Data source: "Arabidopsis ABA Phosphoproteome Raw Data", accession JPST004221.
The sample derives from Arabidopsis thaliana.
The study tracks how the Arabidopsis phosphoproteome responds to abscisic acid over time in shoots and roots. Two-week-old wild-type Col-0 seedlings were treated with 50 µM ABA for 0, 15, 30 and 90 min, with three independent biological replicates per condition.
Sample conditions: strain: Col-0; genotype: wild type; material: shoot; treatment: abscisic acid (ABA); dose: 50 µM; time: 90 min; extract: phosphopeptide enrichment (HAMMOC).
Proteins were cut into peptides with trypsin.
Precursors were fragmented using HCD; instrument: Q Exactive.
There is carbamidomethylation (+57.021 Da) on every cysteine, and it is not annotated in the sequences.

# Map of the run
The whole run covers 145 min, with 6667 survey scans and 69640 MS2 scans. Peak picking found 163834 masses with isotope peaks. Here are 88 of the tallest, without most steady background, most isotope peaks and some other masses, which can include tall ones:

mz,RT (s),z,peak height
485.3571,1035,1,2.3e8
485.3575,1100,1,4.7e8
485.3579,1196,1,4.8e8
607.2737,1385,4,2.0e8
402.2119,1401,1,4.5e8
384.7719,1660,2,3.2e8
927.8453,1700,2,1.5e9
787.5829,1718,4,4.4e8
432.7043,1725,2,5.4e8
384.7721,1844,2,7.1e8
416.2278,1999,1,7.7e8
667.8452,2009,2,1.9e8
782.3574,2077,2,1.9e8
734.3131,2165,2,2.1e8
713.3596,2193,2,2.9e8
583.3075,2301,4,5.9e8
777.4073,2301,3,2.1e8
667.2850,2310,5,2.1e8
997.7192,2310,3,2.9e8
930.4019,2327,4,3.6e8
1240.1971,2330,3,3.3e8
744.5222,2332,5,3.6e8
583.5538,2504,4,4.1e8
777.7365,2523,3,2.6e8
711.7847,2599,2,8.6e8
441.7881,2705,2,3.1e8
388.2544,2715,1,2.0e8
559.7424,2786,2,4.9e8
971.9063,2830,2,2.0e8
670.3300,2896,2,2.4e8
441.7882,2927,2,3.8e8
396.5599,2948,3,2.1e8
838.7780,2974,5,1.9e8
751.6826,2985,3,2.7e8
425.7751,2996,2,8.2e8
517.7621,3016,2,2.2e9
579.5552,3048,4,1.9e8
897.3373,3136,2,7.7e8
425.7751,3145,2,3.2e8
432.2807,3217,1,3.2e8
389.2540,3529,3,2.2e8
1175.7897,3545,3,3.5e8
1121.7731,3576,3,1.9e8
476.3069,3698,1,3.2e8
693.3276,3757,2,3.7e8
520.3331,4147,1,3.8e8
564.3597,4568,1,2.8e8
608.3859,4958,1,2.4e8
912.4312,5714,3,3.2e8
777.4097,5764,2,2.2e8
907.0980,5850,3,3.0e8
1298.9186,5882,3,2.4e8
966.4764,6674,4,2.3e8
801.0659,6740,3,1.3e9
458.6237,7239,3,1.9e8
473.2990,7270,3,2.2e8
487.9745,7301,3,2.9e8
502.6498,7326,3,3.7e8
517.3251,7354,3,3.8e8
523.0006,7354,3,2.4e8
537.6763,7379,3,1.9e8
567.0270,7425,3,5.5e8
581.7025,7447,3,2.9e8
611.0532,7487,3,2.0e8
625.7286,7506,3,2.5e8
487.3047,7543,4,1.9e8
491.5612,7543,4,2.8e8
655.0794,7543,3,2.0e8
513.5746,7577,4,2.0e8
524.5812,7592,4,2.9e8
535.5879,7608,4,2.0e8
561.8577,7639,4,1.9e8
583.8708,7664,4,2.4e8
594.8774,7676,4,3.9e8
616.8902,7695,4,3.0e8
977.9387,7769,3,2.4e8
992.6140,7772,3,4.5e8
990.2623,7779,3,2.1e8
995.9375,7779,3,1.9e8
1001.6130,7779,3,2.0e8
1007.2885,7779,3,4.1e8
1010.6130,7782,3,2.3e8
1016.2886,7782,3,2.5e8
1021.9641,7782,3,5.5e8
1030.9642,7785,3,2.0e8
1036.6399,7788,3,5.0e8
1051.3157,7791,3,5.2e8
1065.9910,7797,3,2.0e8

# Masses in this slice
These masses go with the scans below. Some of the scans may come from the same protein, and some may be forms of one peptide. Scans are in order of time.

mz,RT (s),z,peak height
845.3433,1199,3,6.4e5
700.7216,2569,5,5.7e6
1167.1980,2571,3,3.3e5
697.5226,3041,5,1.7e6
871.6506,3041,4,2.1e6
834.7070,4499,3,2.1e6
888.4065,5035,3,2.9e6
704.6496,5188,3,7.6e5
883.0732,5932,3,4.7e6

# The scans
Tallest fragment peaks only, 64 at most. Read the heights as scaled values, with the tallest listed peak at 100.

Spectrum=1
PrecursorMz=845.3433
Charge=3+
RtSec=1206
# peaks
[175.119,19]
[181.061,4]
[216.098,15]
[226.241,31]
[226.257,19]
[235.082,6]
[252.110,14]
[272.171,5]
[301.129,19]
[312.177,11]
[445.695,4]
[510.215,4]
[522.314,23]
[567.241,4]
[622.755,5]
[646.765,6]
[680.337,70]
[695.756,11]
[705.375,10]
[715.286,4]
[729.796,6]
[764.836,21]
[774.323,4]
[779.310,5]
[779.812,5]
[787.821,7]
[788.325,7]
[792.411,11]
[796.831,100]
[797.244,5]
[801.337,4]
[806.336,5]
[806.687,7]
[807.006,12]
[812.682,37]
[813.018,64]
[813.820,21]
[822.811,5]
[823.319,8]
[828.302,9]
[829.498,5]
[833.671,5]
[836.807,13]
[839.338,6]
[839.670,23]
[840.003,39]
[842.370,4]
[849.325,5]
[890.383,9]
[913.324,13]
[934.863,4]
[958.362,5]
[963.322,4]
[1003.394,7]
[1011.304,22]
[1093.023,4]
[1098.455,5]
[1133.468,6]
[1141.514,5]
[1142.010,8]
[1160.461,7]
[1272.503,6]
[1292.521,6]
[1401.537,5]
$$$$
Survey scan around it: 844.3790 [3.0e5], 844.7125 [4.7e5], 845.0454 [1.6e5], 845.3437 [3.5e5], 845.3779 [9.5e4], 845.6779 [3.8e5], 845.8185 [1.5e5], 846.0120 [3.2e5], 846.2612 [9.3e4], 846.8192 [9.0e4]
Proposed peptides:
  SQGQQHSSESSEENESNS[Phospho]PLHR - 0.95
From: AT-hook motif nuclear-localized protein 13 (AHL13, Q940I0)
Assigned peaks: 175.119 = y1, 216.098 = b2, 312.177 = y2, 445.695 = y7²⁺, 510.215 = y8²⁺, 522.314 = y4, 567.241 = y9²⁺, 622.755 = y10-H2O²⁺, 705.375 = y6-H3PO4, 792.411 = y7-H3PO4, 812.682 = p-H3PO4³⁺, 813.018 = p-H3PO4³⁺ isotope, 813.820 = b15-H2O²⁺, 822.811 = b15²⁺, 823.319 = b8-NH3, 839.338 = p-H2O³⁺, 839.670 = p-NH3³⁺, 840.003 = p-NH3³⁺ isotope, 842.370 = y15-H3PO4²⁺, 890.383 = y7, 934.863 = y16²⁺, 1003.394 = y17²⁺, 1133.468 = y9, 1272.503 = b12, 1401.537 = b13

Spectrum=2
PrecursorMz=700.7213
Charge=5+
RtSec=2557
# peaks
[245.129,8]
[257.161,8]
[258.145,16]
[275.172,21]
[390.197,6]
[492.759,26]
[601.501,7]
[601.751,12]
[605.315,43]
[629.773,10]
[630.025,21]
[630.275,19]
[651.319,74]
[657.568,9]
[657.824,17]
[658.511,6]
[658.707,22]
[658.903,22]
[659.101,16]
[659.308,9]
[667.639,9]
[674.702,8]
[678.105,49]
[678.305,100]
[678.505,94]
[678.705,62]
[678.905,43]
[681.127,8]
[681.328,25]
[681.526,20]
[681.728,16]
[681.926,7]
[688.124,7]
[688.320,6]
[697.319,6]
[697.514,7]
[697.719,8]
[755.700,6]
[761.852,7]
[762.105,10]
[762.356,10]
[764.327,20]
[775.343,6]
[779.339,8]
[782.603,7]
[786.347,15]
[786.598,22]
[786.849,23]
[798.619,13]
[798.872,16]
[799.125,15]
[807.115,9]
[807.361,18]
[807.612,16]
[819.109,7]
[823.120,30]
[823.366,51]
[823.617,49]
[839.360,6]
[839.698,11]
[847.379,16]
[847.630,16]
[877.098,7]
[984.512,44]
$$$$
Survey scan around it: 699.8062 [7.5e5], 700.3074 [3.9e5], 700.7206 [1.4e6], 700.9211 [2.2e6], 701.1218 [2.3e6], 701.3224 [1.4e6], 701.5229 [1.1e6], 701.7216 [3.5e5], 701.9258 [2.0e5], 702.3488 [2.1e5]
Proposed peptides:
  LPFGGSM[Oxidation]S[Phospho]PHQPQQHQYHHPQPQQQIDQK - 0.30
  LPFGGSM[Oxidation]SPHQPQQHQY[Phospho]HHPQPQQQIDQK - 0.20
  LPFGGS[Phospho]M[Oxidation]SPHQPQQHQYHHPQPQQQIDQK - 0.10
  anything else - 0.40
Same sequence; the site is what is uncertain.
From: AT-hook motif nuclear-localized protein 13 (AHL13, Q940I0), if the peptide is right
Assigned peaks for the leading candidate: 257.161 = y2-H2O, 258.145 = y2-NH3, 275.172 = y2, 390.197 = y3, 492.759 = y8²⁺, 605.315 = y10²⁺, 678.105 = y28⁵⁺, 678.305 = y28⁵⁺ isotope, 678.505 = y28⁵⁺ 2nd isotope, 678.705 = y28⁵⁺ 3rd isotope, 681.127 = p-H3PO4⁵⁺, 681.328 = p-H3PO4⁵⁺ isotope, 681.526 = p-H3PO4⁵⁺ 2nd isotope, 681.728 = p-H3PO4⁵⁺ 3rd isotope, 697.319 = p-NH3⁵⁺, 697.514 = p-NH3⁵⁺ isotope, 697.719 = p-NH3⁵⁺ 2nd isotope, 755.700 = y18³⁺, 764.327 = b19³⁺, 775.343 = b8-H3PO4, 839.360 = b21³⁺, 839.698 = b21³⁺ isotope, 984.512 = y8

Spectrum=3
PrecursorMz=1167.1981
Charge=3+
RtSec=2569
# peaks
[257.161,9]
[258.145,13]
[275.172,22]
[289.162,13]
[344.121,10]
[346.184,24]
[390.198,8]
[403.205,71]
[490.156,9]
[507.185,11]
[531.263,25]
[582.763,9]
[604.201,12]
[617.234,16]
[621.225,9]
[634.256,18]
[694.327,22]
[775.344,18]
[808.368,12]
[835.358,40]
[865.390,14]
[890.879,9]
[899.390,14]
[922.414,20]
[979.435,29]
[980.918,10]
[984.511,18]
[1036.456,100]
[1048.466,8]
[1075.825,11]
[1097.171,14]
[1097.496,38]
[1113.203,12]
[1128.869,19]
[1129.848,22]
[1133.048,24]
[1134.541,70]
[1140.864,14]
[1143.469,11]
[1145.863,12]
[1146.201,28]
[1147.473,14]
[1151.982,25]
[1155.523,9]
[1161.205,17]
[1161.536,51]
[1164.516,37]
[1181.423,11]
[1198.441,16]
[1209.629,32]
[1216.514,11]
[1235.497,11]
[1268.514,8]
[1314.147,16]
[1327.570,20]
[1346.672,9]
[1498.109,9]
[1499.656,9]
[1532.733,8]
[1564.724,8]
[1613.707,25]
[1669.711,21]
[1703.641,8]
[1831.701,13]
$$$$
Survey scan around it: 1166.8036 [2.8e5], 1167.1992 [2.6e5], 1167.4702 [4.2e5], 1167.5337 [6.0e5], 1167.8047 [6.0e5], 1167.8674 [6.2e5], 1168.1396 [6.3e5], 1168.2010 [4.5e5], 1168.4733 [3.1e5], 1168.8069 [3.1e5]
Proposed peptides:
  LPFGGSM[Oxidation]S[Phospho]PHQPQQHQYHHPQPQQQIDQK - 0.60
  LPFGGS[Phospho]M[Oxidation]SPHQPQQHQYHHPQPQQQIDQK - 0.25
Same sequence; the site is what is uncertain.
From: AT-hook motif nuclear-localized protein 13 (AHL13, Q940I0)
Assigned peaks for the leading candidate: 257.161 = y2-H2O, 258.145 = y2-NH3, 275.172 = y2, 390.198 = y3, 775.344 = b8-H3PO4, 984.511 = y8, 1133.048 = y18²⁺, 1134.541 = p-H3PO4³⁺, 1145.863 = p-CH4SO³⁺, 1146.201 = p-CH4SO³⁺ isotope, 1161.205 = p-H2O³⁺, 1161.536 = p-NH3³⁺, 1209.629 = y10, 1235.497 = b11, 1314.147 = y21²⁺, 1346.672 = y11

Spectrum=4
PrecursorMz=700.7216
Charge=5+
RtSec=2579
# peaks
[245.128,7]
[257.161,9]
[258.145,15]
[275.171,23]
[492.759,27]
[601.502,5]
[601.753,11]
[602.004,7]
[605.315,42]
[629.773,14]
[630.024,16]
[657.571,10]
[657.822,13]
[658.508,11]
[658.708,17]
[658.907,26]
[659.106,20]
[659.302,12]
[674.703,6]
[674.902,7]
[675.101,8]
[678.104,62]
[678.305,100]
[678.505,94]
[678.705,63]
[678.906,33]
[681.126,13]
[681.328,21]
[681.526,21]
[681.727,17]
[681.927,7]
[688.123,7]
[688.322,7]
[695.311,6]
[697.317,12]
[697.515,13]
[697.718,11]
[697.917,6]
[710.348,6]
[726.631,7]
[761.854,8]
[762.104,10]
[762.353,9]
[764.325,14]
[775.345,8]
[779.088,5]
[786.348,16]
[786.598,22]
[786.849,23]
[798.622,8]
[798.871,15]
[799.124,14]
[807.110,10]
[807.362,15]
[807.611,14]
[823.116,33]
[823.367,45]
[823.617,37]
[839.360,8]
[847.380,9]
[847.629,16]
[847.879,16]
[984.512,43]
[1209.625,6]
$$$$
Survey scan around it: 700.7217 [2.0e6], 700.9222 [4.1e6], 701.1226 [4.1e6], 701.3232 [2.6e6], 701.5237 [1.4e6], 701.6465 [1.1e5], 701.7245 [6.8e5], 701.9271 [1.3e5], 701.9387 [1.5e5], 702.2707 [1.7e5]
Proposed peptides:
  LPFGGSM[Oxidation]S[Phospho]PHQPQQHQYHHPQPQQQIDQK - 0.30
  LPFGGSM[Oxidation]SPHQPQQHQY[Phospho]HHPQPQQQIDQK - 0.20
  LPFGGS[Phospho]M[Oxidation]SPHQPQQHQYHHPQPQQQIDQK - 0.10
  anything else - 0.40
Same sequence; the site is what is uncertain.
From: AT-hook motif nuclear-localized protein 13 (AHL13, Q940I0), if the peptide is right
Assigned peaks for the leading candidate: 257.161 = y2-H2O, 258.145 = y2-NH3, 275.171 = y2, 492.759 = y8²⁺, 605.315 = y10²⁺, 678.104 = y28⁵⁺, 678.305 = y28⁵⁺ isotope, 678.505 = y28⁵⁺ 2nd isotope, 678.705 = y28⁵⁺ 3rd isotope, 681.126 = p-H3PO4⁵⁺, 681.328 = p-H3PO4⁵⁺ isotope, 681.526 = p-H3PO4⁵⁺ 2nd isotope, 681.727 = p-H3PO4⁵⁺ 3rd isotope, 697.317 = p-NH3⁵⁺, 697.515 = p-NH3⁵⁺ isotope, 697.718 = p-NH3⁵⁺ 2nd isotope, 697.917 = p-NH3⁵⁺ 3rd isotope, 764.325 = b19³⁺, 775.345 = b8-H3PO4, 839.360 = b21³⁺, 984.512 = y8, 1209.625 = y10

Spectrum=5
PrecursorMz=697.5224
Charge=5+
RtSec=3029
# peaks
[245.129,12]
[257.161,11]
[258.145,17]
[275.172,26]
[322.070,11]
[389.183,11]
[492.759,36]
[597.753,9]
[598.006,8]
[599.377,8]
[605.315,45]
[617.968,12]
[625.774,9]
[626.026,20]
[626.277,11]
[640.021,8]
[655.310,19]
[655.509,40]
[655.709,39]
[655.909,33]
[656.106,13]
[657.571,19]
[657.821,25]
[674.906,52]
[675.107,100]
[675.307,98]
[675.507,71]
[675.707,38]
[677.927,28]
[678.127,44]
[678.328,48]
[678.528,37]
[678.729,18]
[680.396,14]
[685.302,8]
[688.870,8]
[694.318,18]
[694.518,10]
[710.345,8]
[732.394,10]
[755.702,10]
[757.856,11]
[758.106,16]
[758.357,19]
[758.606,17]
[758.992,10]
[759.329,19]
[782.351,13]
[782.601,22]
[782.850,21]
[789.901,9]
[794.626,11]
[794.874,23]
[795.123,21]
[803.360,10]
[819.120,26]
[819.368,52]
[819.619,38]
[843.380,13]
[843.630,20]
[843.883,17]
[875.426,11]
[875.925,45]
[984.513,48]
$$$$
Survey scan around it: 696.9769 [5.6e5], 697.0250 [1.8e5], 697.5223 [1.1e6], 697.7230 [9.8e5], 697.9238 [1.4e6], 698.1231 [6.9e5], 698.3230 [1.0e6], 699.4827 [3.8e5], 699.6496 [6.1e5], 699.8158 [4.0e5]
Proposed peptides:
  LPFGGSMS[Phospho]PHQPQQHQYHHPQPQQQIDQK - 0.35
  LPFGGSMSPHQPQQHQY[Phospho]HHPQPQQQIDQK - 0.15
  LPFGGS[Phospho]MSPHQPQQHQYHHPQPQQQIDQK - 0.10
  anything else - 0.40
Same sequence; the site is what is uncertain.
From: AT-hook motif nuclear-localized protein 13 (AHL13, Q940I0), if the peptide is right
Assigned peaks for the leading candidate: 257.161 = y2-H2O, 258.145 = y2-NH3, 275.172 = y2, 492.759 = y8²⁺, 605.315 = y10²⁺, 674.906 = y28⁵⁺, 675.107 = y28⁵⁺ isotope, 675.307 = y28⁵⁺ 2nd isotope, 675.507 = y28⁵⁺ 3rd isotope, 677.927 = p-H3PO4⁵⁺, 678.127 = p-H3PO4⁵⁺ isotope, 678.328 = p-H3PO4⁵⁺ 2nd isotope, 678.528 = p-H3PO4⁵⁺ 3rd isotope, 755.702 = y18³⁺, 758.992 = b19³⁺, 759.329 = b19³⁺ isotope, 984.513 = y8

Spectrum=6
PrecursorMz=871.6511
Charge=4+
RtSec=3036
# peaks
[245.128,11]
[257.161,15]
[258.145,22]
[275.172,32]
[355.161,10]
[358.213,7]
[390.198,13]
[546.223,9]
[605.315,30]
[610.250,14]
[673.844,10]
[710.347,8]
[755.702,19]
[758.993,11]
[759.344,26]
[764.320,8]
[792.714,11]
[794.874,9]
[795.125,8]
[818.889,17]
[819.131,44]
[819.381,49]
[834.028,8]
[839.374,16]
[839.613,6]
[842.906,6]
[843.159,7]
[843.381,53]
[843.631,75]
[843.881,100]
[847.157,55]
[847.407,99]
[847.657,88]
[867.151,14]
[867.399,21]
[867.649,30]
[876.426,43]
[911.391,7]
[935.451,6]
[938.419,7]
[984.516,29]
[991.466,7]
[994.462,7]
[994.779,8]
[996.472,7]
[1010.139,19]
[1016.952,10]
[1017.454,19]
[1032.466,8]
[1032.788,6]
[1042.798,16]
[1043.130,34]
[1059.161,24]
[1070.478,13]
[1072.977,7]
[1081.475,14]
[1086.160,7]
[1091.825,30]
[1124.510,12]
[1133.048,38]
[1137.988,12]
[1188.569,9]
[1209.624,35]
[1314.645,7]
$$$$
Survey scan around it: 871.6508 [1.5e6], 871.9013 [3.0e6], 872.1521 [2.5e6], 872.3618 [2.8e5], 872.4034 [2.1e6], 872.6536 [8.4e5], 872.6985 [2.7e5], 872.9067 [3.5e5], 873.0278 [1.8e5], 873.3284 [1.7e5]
Proposed peptides:
  LPFGGSMS[Phospho]PHQPQQHQYHHPQPQQQIDQK - 0.65
  LPFGGS[Phospho]MSPHQPQQHQYHHPQPQQQIDQK - 0.20
Same sequence; the site is what is uncertain.
From: AT-hook motif nuclear-localized protein 13 (AHL13, Q940I0)
Assigned peaks for the leading candidate: 257.161 = y2-H2O, 258.145 = y2-NH3, 275.172 = y2, 358.213 = b3, 390.198 = y3, 546.223 = b10²⁺, 605.315 = y10²⁺, 610.250 = b11²⁺, 673.844 = y11²⁺, 710.347 = internal PQQQID, 755.702 = y18³⁺, 758.993 = b19³⁺, 759.344 = b8-H3PO4, 834.028 = b21³⁺, 843.381 = y28⁴⁺, 843.631 = y28⁴⁺ isotope, 843.881 = y28⁴⁺ 2nd isotope, 847.157 = p-H3PO4⁴⁺, 847.407 = p-H3PO4⁴⁺ isotope, 847.657 = p-H3PO4⁴⁺ 2nd isotope, 867.151 = p-H2O⁴⁺, 867.399 = p-NH3⁴⁺, 867.649 = p-NH3⁴⁺ isotope, 876.426 = y21³⁺, 984.516 = y8, 1042.798 = y26³⁺, 1043.130 = y26³⁺ isotope, 1070.478 = b27³⁺, 1091.825 = y27³⁺, 1133.048 = y18²⁺, 1137.988 = b19²⁺, 1188.569 = y19-NH3²⁺, 1209.624 = y10

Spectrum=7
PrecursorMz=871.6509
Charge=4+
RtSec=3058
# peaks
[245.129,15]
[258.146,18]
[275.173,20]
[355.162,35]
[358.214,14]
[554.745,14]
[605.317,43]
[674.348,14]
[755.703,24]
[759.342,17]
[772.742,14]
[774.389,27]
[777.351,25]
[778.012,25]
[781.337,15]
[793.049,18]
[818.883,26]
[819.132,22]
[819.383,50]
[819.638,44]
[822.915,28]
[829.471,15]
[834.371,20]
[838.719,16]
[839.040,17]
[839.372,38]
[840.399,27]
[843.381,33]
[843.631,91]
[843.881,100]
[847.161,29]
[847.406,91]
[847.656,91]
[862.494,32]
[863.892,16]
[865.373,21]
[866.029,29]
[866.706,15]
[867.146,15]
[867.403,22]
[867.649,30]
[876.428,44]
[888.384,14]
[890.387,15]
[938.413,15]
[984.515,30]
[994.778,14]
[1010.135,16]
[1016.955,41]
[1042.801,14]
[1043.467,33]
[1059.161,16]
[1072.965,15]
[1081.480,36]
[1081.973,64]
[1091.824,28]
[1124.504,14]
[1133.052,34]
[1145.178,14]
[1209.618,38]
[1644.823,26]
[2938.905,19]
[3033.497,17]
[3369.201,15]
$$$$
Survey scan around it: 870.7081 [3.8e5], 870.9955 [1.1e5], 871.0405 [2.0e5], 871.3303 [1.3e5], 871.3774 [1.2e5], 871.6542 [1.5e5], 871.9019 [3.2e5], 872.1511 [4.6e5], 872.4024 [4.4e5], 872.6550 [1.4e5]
Proposed peptides:
  LPFGGSMS[Phospho]PHQPQQHQYHHPQPQQQIDQK - 0.55
  LPFGGSMSPHQPQQHQY[Phospho]HHPQPQQQIDQK - 0.20
  LPFGGS[Phospho]MSPHQPQQHQYHHPQPQQQIDQK - 0.15
Same sequence; the site is what is uncertain.
From: AT-hook motif nuclear-localized protein 13 (AHL13, Q940I0)
Assigned peaks for the leading candidate: 258.146 = y2-NH3, 275.173 = y2, 358.214 = b3, 605.317 = y10²⁺, 755.703 = y18³⁺, 843.381 = y28⁴⁺, 843.631 = y28⁴⁺ isotope, 843.881 = y28⁴⁺ 2nd isotope, 847.161 = p-H3PO4⁴⁺, 847.406 = p-H3PO4⁴⁺ isotope, 847.656 = p-H3PO4⁴⁺ 2nd isotope, 867.146 = p-H2O⁴⁺, 867.403 = p-NH3⁴⁺, 867.649 = p-NH3⁴⁺ isotope, 876.428 = y21³⁺, 984.515 = y8, 1042.801 = y26³⁺, 1091.824 = y27³⁺, 1133.052 = y18²⁺, 1209.618 = y10

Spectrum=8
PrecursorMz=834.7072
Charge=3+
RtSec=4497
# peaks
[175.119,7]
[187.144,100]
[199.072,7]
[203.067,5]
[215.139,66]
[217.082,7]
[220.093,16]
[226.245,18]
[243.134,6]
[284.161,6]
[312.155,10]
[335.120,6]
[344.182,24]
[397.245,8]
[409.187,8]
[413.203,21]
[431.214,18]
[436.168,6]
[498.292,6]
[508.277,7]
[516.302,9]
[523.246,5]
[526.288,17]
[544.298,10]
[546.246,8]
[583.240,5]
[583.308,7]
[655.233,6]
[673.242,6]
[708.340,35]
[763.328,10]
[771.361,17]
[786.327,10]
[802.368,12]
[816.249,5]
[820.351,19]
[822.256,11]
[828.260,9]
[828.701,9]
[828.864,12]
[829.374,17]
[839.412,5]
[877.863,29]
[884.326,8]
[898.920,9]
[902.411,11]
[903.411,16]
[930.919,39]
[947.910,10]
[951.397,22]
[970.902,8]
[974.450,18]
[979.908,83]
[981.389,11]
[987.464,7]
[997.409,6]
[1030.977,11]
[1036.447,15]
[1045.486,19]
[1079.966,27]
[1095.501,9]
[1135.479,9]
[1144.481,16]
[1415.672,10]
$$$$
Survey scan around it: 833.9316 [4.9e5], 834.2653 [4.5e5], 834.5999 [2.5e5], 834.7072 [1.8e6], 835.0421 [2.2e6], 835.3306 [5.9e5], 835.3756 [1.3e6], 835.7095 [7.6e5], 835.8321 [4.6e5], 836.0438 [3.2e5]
Proposed peptides:
  TLESLGFDGS[Phospho]PSSVAATQQHSM[Oxidation]R - 0.99
From: AT-hook motif nuclear-localized protein 13 (AHL13, Q940I0)
Assigned peaks: 175.119 = y1, 187.144 = a2, 199.072 = internal ES-H2O, 215.139 = b2, 217.082 = internal ES, 243.134 = internal LE, 344.182 = b3, 409.187 = y3, 413.203 = b4-H2O, 431.214 = b4, 516.302 = a5, 523.246 = y9²⁺, 526.288 = b5-H2O, 544.298 = b5, 546.246 = y4, 583.308 = b6-H2O, 708.340 = y13²⁺, 763.328 = y21³⁺, 771.361 = y15-H3PO4²⁺, 802.368 = y6, 820.351 = y15²⁺, 828.701 = p-H2O³⁺, 839.412 = y7-CH4SO, 877.863 = y16²⁺, 903.411 = y7, 930.919 = y18-H3PO4²⁺, 947.910 = y18-CH4SO²⁺, 951.397 = y17²⁺, 970.902 = y18-H2O²⁺, 974.450 = y8, 979.908 = y18²⁺, 987.464 = y19-H3PO4²⁺, 1030.977 = y20-H3PO4²⁺, 1036.447 = y19²⁺, 1045.486 = y9, 1079.966 = y20²⁺, 1095.501 = y21-H3PO4²⁺, 1135.479 = y21-H2O²⁺, 1144.481 = y21²⁺, 1415.672 = y13
Probable co-eluting peptide: GGDNGGDVIDADFTDSN [z=2] - 220.093 = y2, 335.120 = y3, 436.168 = y4, 583.240 = y5, 884.326 = y8, 997.409 = y9

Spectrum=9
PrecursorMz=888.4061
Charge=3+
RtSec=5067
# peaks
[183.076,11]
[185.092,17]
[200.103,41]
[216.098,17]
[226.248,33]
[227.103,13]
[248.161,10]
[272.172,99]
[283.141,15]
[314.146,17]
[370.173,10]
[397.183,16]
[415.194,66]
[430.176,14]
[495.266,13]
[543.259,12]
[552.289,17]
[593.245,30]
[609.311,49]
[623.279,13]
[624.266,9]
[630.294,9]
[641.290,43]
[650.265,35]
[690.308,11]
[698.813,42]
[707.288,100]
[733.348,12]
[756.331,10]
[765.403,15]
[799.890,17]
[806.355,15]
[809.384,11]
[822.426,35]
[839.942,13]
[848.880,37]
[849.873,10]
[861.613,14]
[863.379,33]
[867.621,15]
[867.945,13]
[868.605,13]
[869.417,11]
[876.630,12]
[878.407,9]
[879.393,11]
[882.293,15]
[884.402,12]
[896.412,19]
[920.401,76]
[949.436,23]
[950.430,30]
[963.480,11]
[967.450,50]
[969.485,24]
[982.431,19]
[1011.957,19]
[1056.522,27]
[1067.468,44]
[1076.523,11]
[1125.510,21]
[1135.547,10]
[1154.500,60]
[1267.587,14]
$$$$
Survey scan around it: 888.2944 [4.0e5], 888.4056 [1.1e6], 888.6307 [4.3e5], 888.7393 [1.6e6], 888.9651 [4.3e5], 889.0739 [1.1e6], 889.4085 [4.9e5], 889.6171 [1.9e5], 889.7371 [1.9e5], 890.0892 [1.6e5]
Proposed peptides:
  AQNTPEPASAPANM[Oxidation]LSFGGVGGPGS[Phospho]PR - 0.99
From: AT-hook motif nuclear-localized protein 13 (AHL13, Q940I0)
Assigned peaks: 183.076 = b2-NH3, 200.103 = b2, 216.098 = internal NT, 227.103 = internal PE, 272.172 = y2, 283.141 = internal PAN, 314.146 = b3, 397.183 = b4-H2O, 415.194 = b4, 430.176 = internal PANM[Oxidation], 495.266 = y5-H3PO4, 543.259 = internal PANM[Oxidation]L, 552.289 = y6-H3PO4, 593.245 = y5, 609.311 = y7-H3PO4, 623.279 = b6-H2O, 624.266 = b6-NH3, 630.294 = internal PANM[Oxidation]LS, 641.290 = b6, 650.265 = y6, 698.813 = y14-H2O²⁺, 707.288 = y7, 765.403 = y9-H3PO4, 799.890 = y17-H3PO4²⁺, 806.355 = y8, 809.384 = b8, 822.426 = y10-H3PO4, 848.880 = y17²⁺, 863.379 = y9, 878.407 = b9-H2O, 879.393 = b9-NH3, 884.402 = y18²⁺, 896.412 = b9, 920.401 = y10, 949.436 = b10-H2O, 950.430 = b10-NH3, 967.450 = b10, 969.485 = y11-H3PO4, 1011.957 = y21²⁺, 1056.522 = y12-H3PO4, 1067.468 = y11, 1135.547 = b12, 1154.500 = y12, 1267.587 = y13

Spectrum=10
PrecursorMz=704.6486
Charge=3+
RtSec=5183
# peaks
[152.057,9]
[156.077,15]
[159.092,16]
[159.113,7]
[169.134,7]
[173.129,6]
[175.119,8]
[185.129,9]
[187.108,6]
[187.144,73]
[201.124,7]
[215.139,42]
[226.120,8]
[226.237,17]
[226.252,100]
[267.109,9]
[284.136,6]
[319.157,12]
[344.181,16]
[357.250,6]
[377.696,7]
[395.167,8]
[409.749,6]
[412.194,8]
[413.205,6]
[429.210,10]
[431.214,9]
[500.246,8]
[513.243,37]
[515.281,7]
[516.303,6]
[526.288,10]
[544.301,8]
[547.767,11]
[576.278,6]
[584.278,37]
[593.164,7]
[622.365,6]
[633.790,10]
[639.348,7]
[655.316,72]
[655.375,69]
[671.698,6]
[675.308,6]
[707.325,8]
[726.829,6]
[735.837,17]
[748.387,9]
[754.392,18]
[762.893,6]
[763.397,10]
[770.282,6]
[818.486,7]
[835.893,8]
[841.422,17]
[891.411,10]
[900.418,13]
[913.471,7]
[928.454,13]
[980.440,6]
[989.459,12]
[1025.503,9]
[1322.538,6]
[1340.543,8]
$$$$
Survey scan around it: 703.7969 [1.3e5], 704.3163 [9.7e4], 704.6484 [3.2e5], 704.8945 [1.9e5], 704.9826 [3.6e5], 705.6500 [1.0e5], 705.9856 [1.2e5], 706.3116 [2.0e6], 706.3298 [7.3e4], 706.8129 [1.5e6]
Relative to scan 8, this peptide measures about 390.18 Da lighter. The peaks in common include that scan's b2, b3, b4 and b5. Shifted by that mass: scan 8's y6 to 412.194 (y3 here), y7 to 513.243 (y4 here), y8 to 584.278 (y5 here), y9 to 655.316 (y6 here), y13 to 1025.503 (y10 here).
Proposed peptides:
  TLESLGFDGS[Phospho]PSSVAATQQH - 0.99
From: AT-hook motif nuclear-localized protein 13 (AHL13, Q940I0)
Assigned peaks: 156.077 = y1, 159.113 = internal SV-CO, 173.129 = internal SL-CO, 187.108 = internal SV, 187.144 = a2, 201.124 = internal SL, 215.139 = b2, 267.109 = y2-NH3, 284.136 = y2, 319.157 = y6-H2O²⁺, 344.181 = b3, 377.696 = y7²⁺, 395.167 = y3-NH3, 412.194 = y3, 413.205 = b4-H2O, 429.210 = internal ATQQ, 431.214 = b4, 513.243 = y4, 516.303 = a5, 526.288 = b5-H2O, 544.301 = b5, 547.767 = y11-H3PO4²⁺, 576.278 = y12-H3PO4²⁺, 584.278 = y5, 633.790 = y13-H3PO4²⁺, 655.316 = y6, 707.325 = y14-H3PO4²⁺, 735.837 = y15-H3PO4²⁺, 748.387 = b7, 754.392 = y7, 835.893 = y17-H3PO4²⁺, 841.422 = y8, 900.418 = y18-H3PO4²⁺, 928.454 = y9, 989.459 = b10-H3PO4, 1025.503 = y10, 1340.543 = b13-H2O

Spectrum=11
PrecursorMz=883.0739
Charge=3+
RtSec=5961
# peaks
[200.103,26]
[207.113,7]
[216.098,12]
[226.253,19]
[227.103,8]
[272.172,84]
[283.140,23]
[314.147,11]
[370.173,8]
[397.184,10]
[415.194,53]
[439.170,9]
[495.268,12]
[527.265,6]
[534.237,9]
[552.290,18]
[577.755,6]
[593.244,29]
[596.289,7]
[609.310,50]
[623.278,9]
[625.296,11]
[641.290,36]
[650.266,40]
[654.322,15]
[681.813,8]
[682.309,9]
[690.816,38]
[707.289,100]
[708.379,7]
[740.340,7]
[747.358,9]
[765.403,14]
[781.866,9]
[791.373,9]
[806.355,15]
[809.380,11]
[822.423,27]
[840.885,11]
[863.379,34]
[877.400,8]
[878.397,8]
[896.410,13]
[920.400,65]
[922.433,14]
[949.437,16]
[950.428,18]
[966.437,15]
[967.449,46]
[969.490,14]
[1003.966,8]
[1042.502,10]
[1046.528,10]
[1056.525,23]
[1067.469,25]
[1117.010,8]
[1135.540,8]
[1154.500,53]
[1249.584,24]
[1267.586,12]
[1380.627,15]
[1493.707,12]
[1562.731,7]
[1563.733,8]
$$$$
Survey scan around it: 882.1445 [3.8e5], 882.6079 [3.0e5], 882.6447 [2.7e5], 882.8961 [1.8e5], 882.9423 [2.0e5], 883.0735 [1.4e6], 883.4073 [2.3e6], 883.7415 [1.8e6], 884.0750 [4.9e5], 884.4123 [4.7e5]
Compared with scan 9, the neutral mass is about 16.00 Da lighter. The peaks in common include that scan's y6, y7, y8, y9, y10, y11, y12 and y13. Shifted by that mass, divided by the ion's charge: scan 9's y17²⁺ to 840.885, y21²⁺ to 1003.966.
Proposed peptides:
  AQNTPEPASAPANMLSFGGVGGPGS[Phospho]PR - 0.99
From: AT-hook motif nuclear-localized protein 13 (AHL13, Q940I0)
Assigned peaks: 200.103 = b2, 216.098 = internal NT, 227.103 = internal PE, 272.172 = y2, 283.140 = internal PAN, 314.147 = b3, 397.184 = b4-H2O, 415.194 = b4, 439.170 = y3, 495.268 = y5-H3PO4, 527.265 = internal PANML, 534.237 = y11²⁺, 552.290 = y6-H3PO4, 577.755 = y12²⁺, 593.244 = y5, 609.310 = y7-H3PO4, 623.278 = b6-H2O, 625.296 = y13-H2O²⁺, 641.290 = b6, 650.266 = y6, 690.816 = y14-H2O²⁺, 707.289 = y7, 708.379 = y8-H3PO4, 765.403 = y9-H3PO4, 791.373 = b8-H2O, 806.355 = y8, 809.380 = b8, 822.423 = y10-H3PO4, 840.885 = y17²⁺, 863.379 = y9, 877.400 = p-NH3³⁺, 878.397 = b9-H2O, 896.410 = b9, 920.400 = y10, 949.437 = b10-H2O, 950.428 = b10-NH3, 967.449 = b10, 969.490 = y11-H3PO4, 1003.966 = y21²⁺, 1056.525 = y12-H3PO4, 1067.469 = y11, 1117.010 = y23²⁺, 1135.540 = b12, 1154.500 = y12, 1249.584 = b13, 1267.586 = y13, 1380.627 = b14, 1493.707 = b15, 1562.731 = b16-H2O, 1563.733 = b16-H2O isotope

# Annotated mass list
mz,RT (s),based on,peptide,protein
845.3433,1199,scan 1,SQGQQHSSESSEENESNS[Phospho]PLHR,AHL13
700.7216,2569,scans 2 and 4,LPFGGSM[Oxidation]S[Phospho]PHQPQQHQYHHPQPQQQIDQK (only a guess),"AHL13, if the peptide is right"
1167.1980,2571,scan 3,LPFGGSM[Oxidation]S[Phospho]PHQPQQHQYHHPQPQQQIDQK (site uncertain),AHL13
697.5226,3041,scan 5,LPFGGSMS[Phospho]PHQPQQHQYHHPQPQQQIDQK (only a guess),"AHL13, if the peptide is right"
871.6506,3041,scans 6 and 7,LPFGGSMS[Phospho]PHQPQQHQYHHPQPQQQIDQK (site uncertain),AHL13
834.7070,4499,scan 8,TLESLGFDGS[Phospho]PSSVAATQQHSM[Oxidation]R,AHL13
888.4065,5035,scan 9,AQNTPEPASAPANM[Oxidation]LSFGGVGGPGS[Phospho]PR,AHL13
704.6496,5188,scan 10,TLESLGFDGS[Phospho]PSSVAATQQH,AHL13
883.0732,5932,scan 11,AQNTPEPASAPANMLSFGGVGGPGS[Phospho]PR,AHL13

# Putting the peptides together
- Scans 1, 3, 6, 7, 8, 9, 10 and 11: 5 peptides of AT-hook motif nuclear-localized protein 13 (AHL13, Q940I0). These scans cover residues 71-122 and 352-400 of its 439 residues. Scans 2, 4 and 5 may belong here too.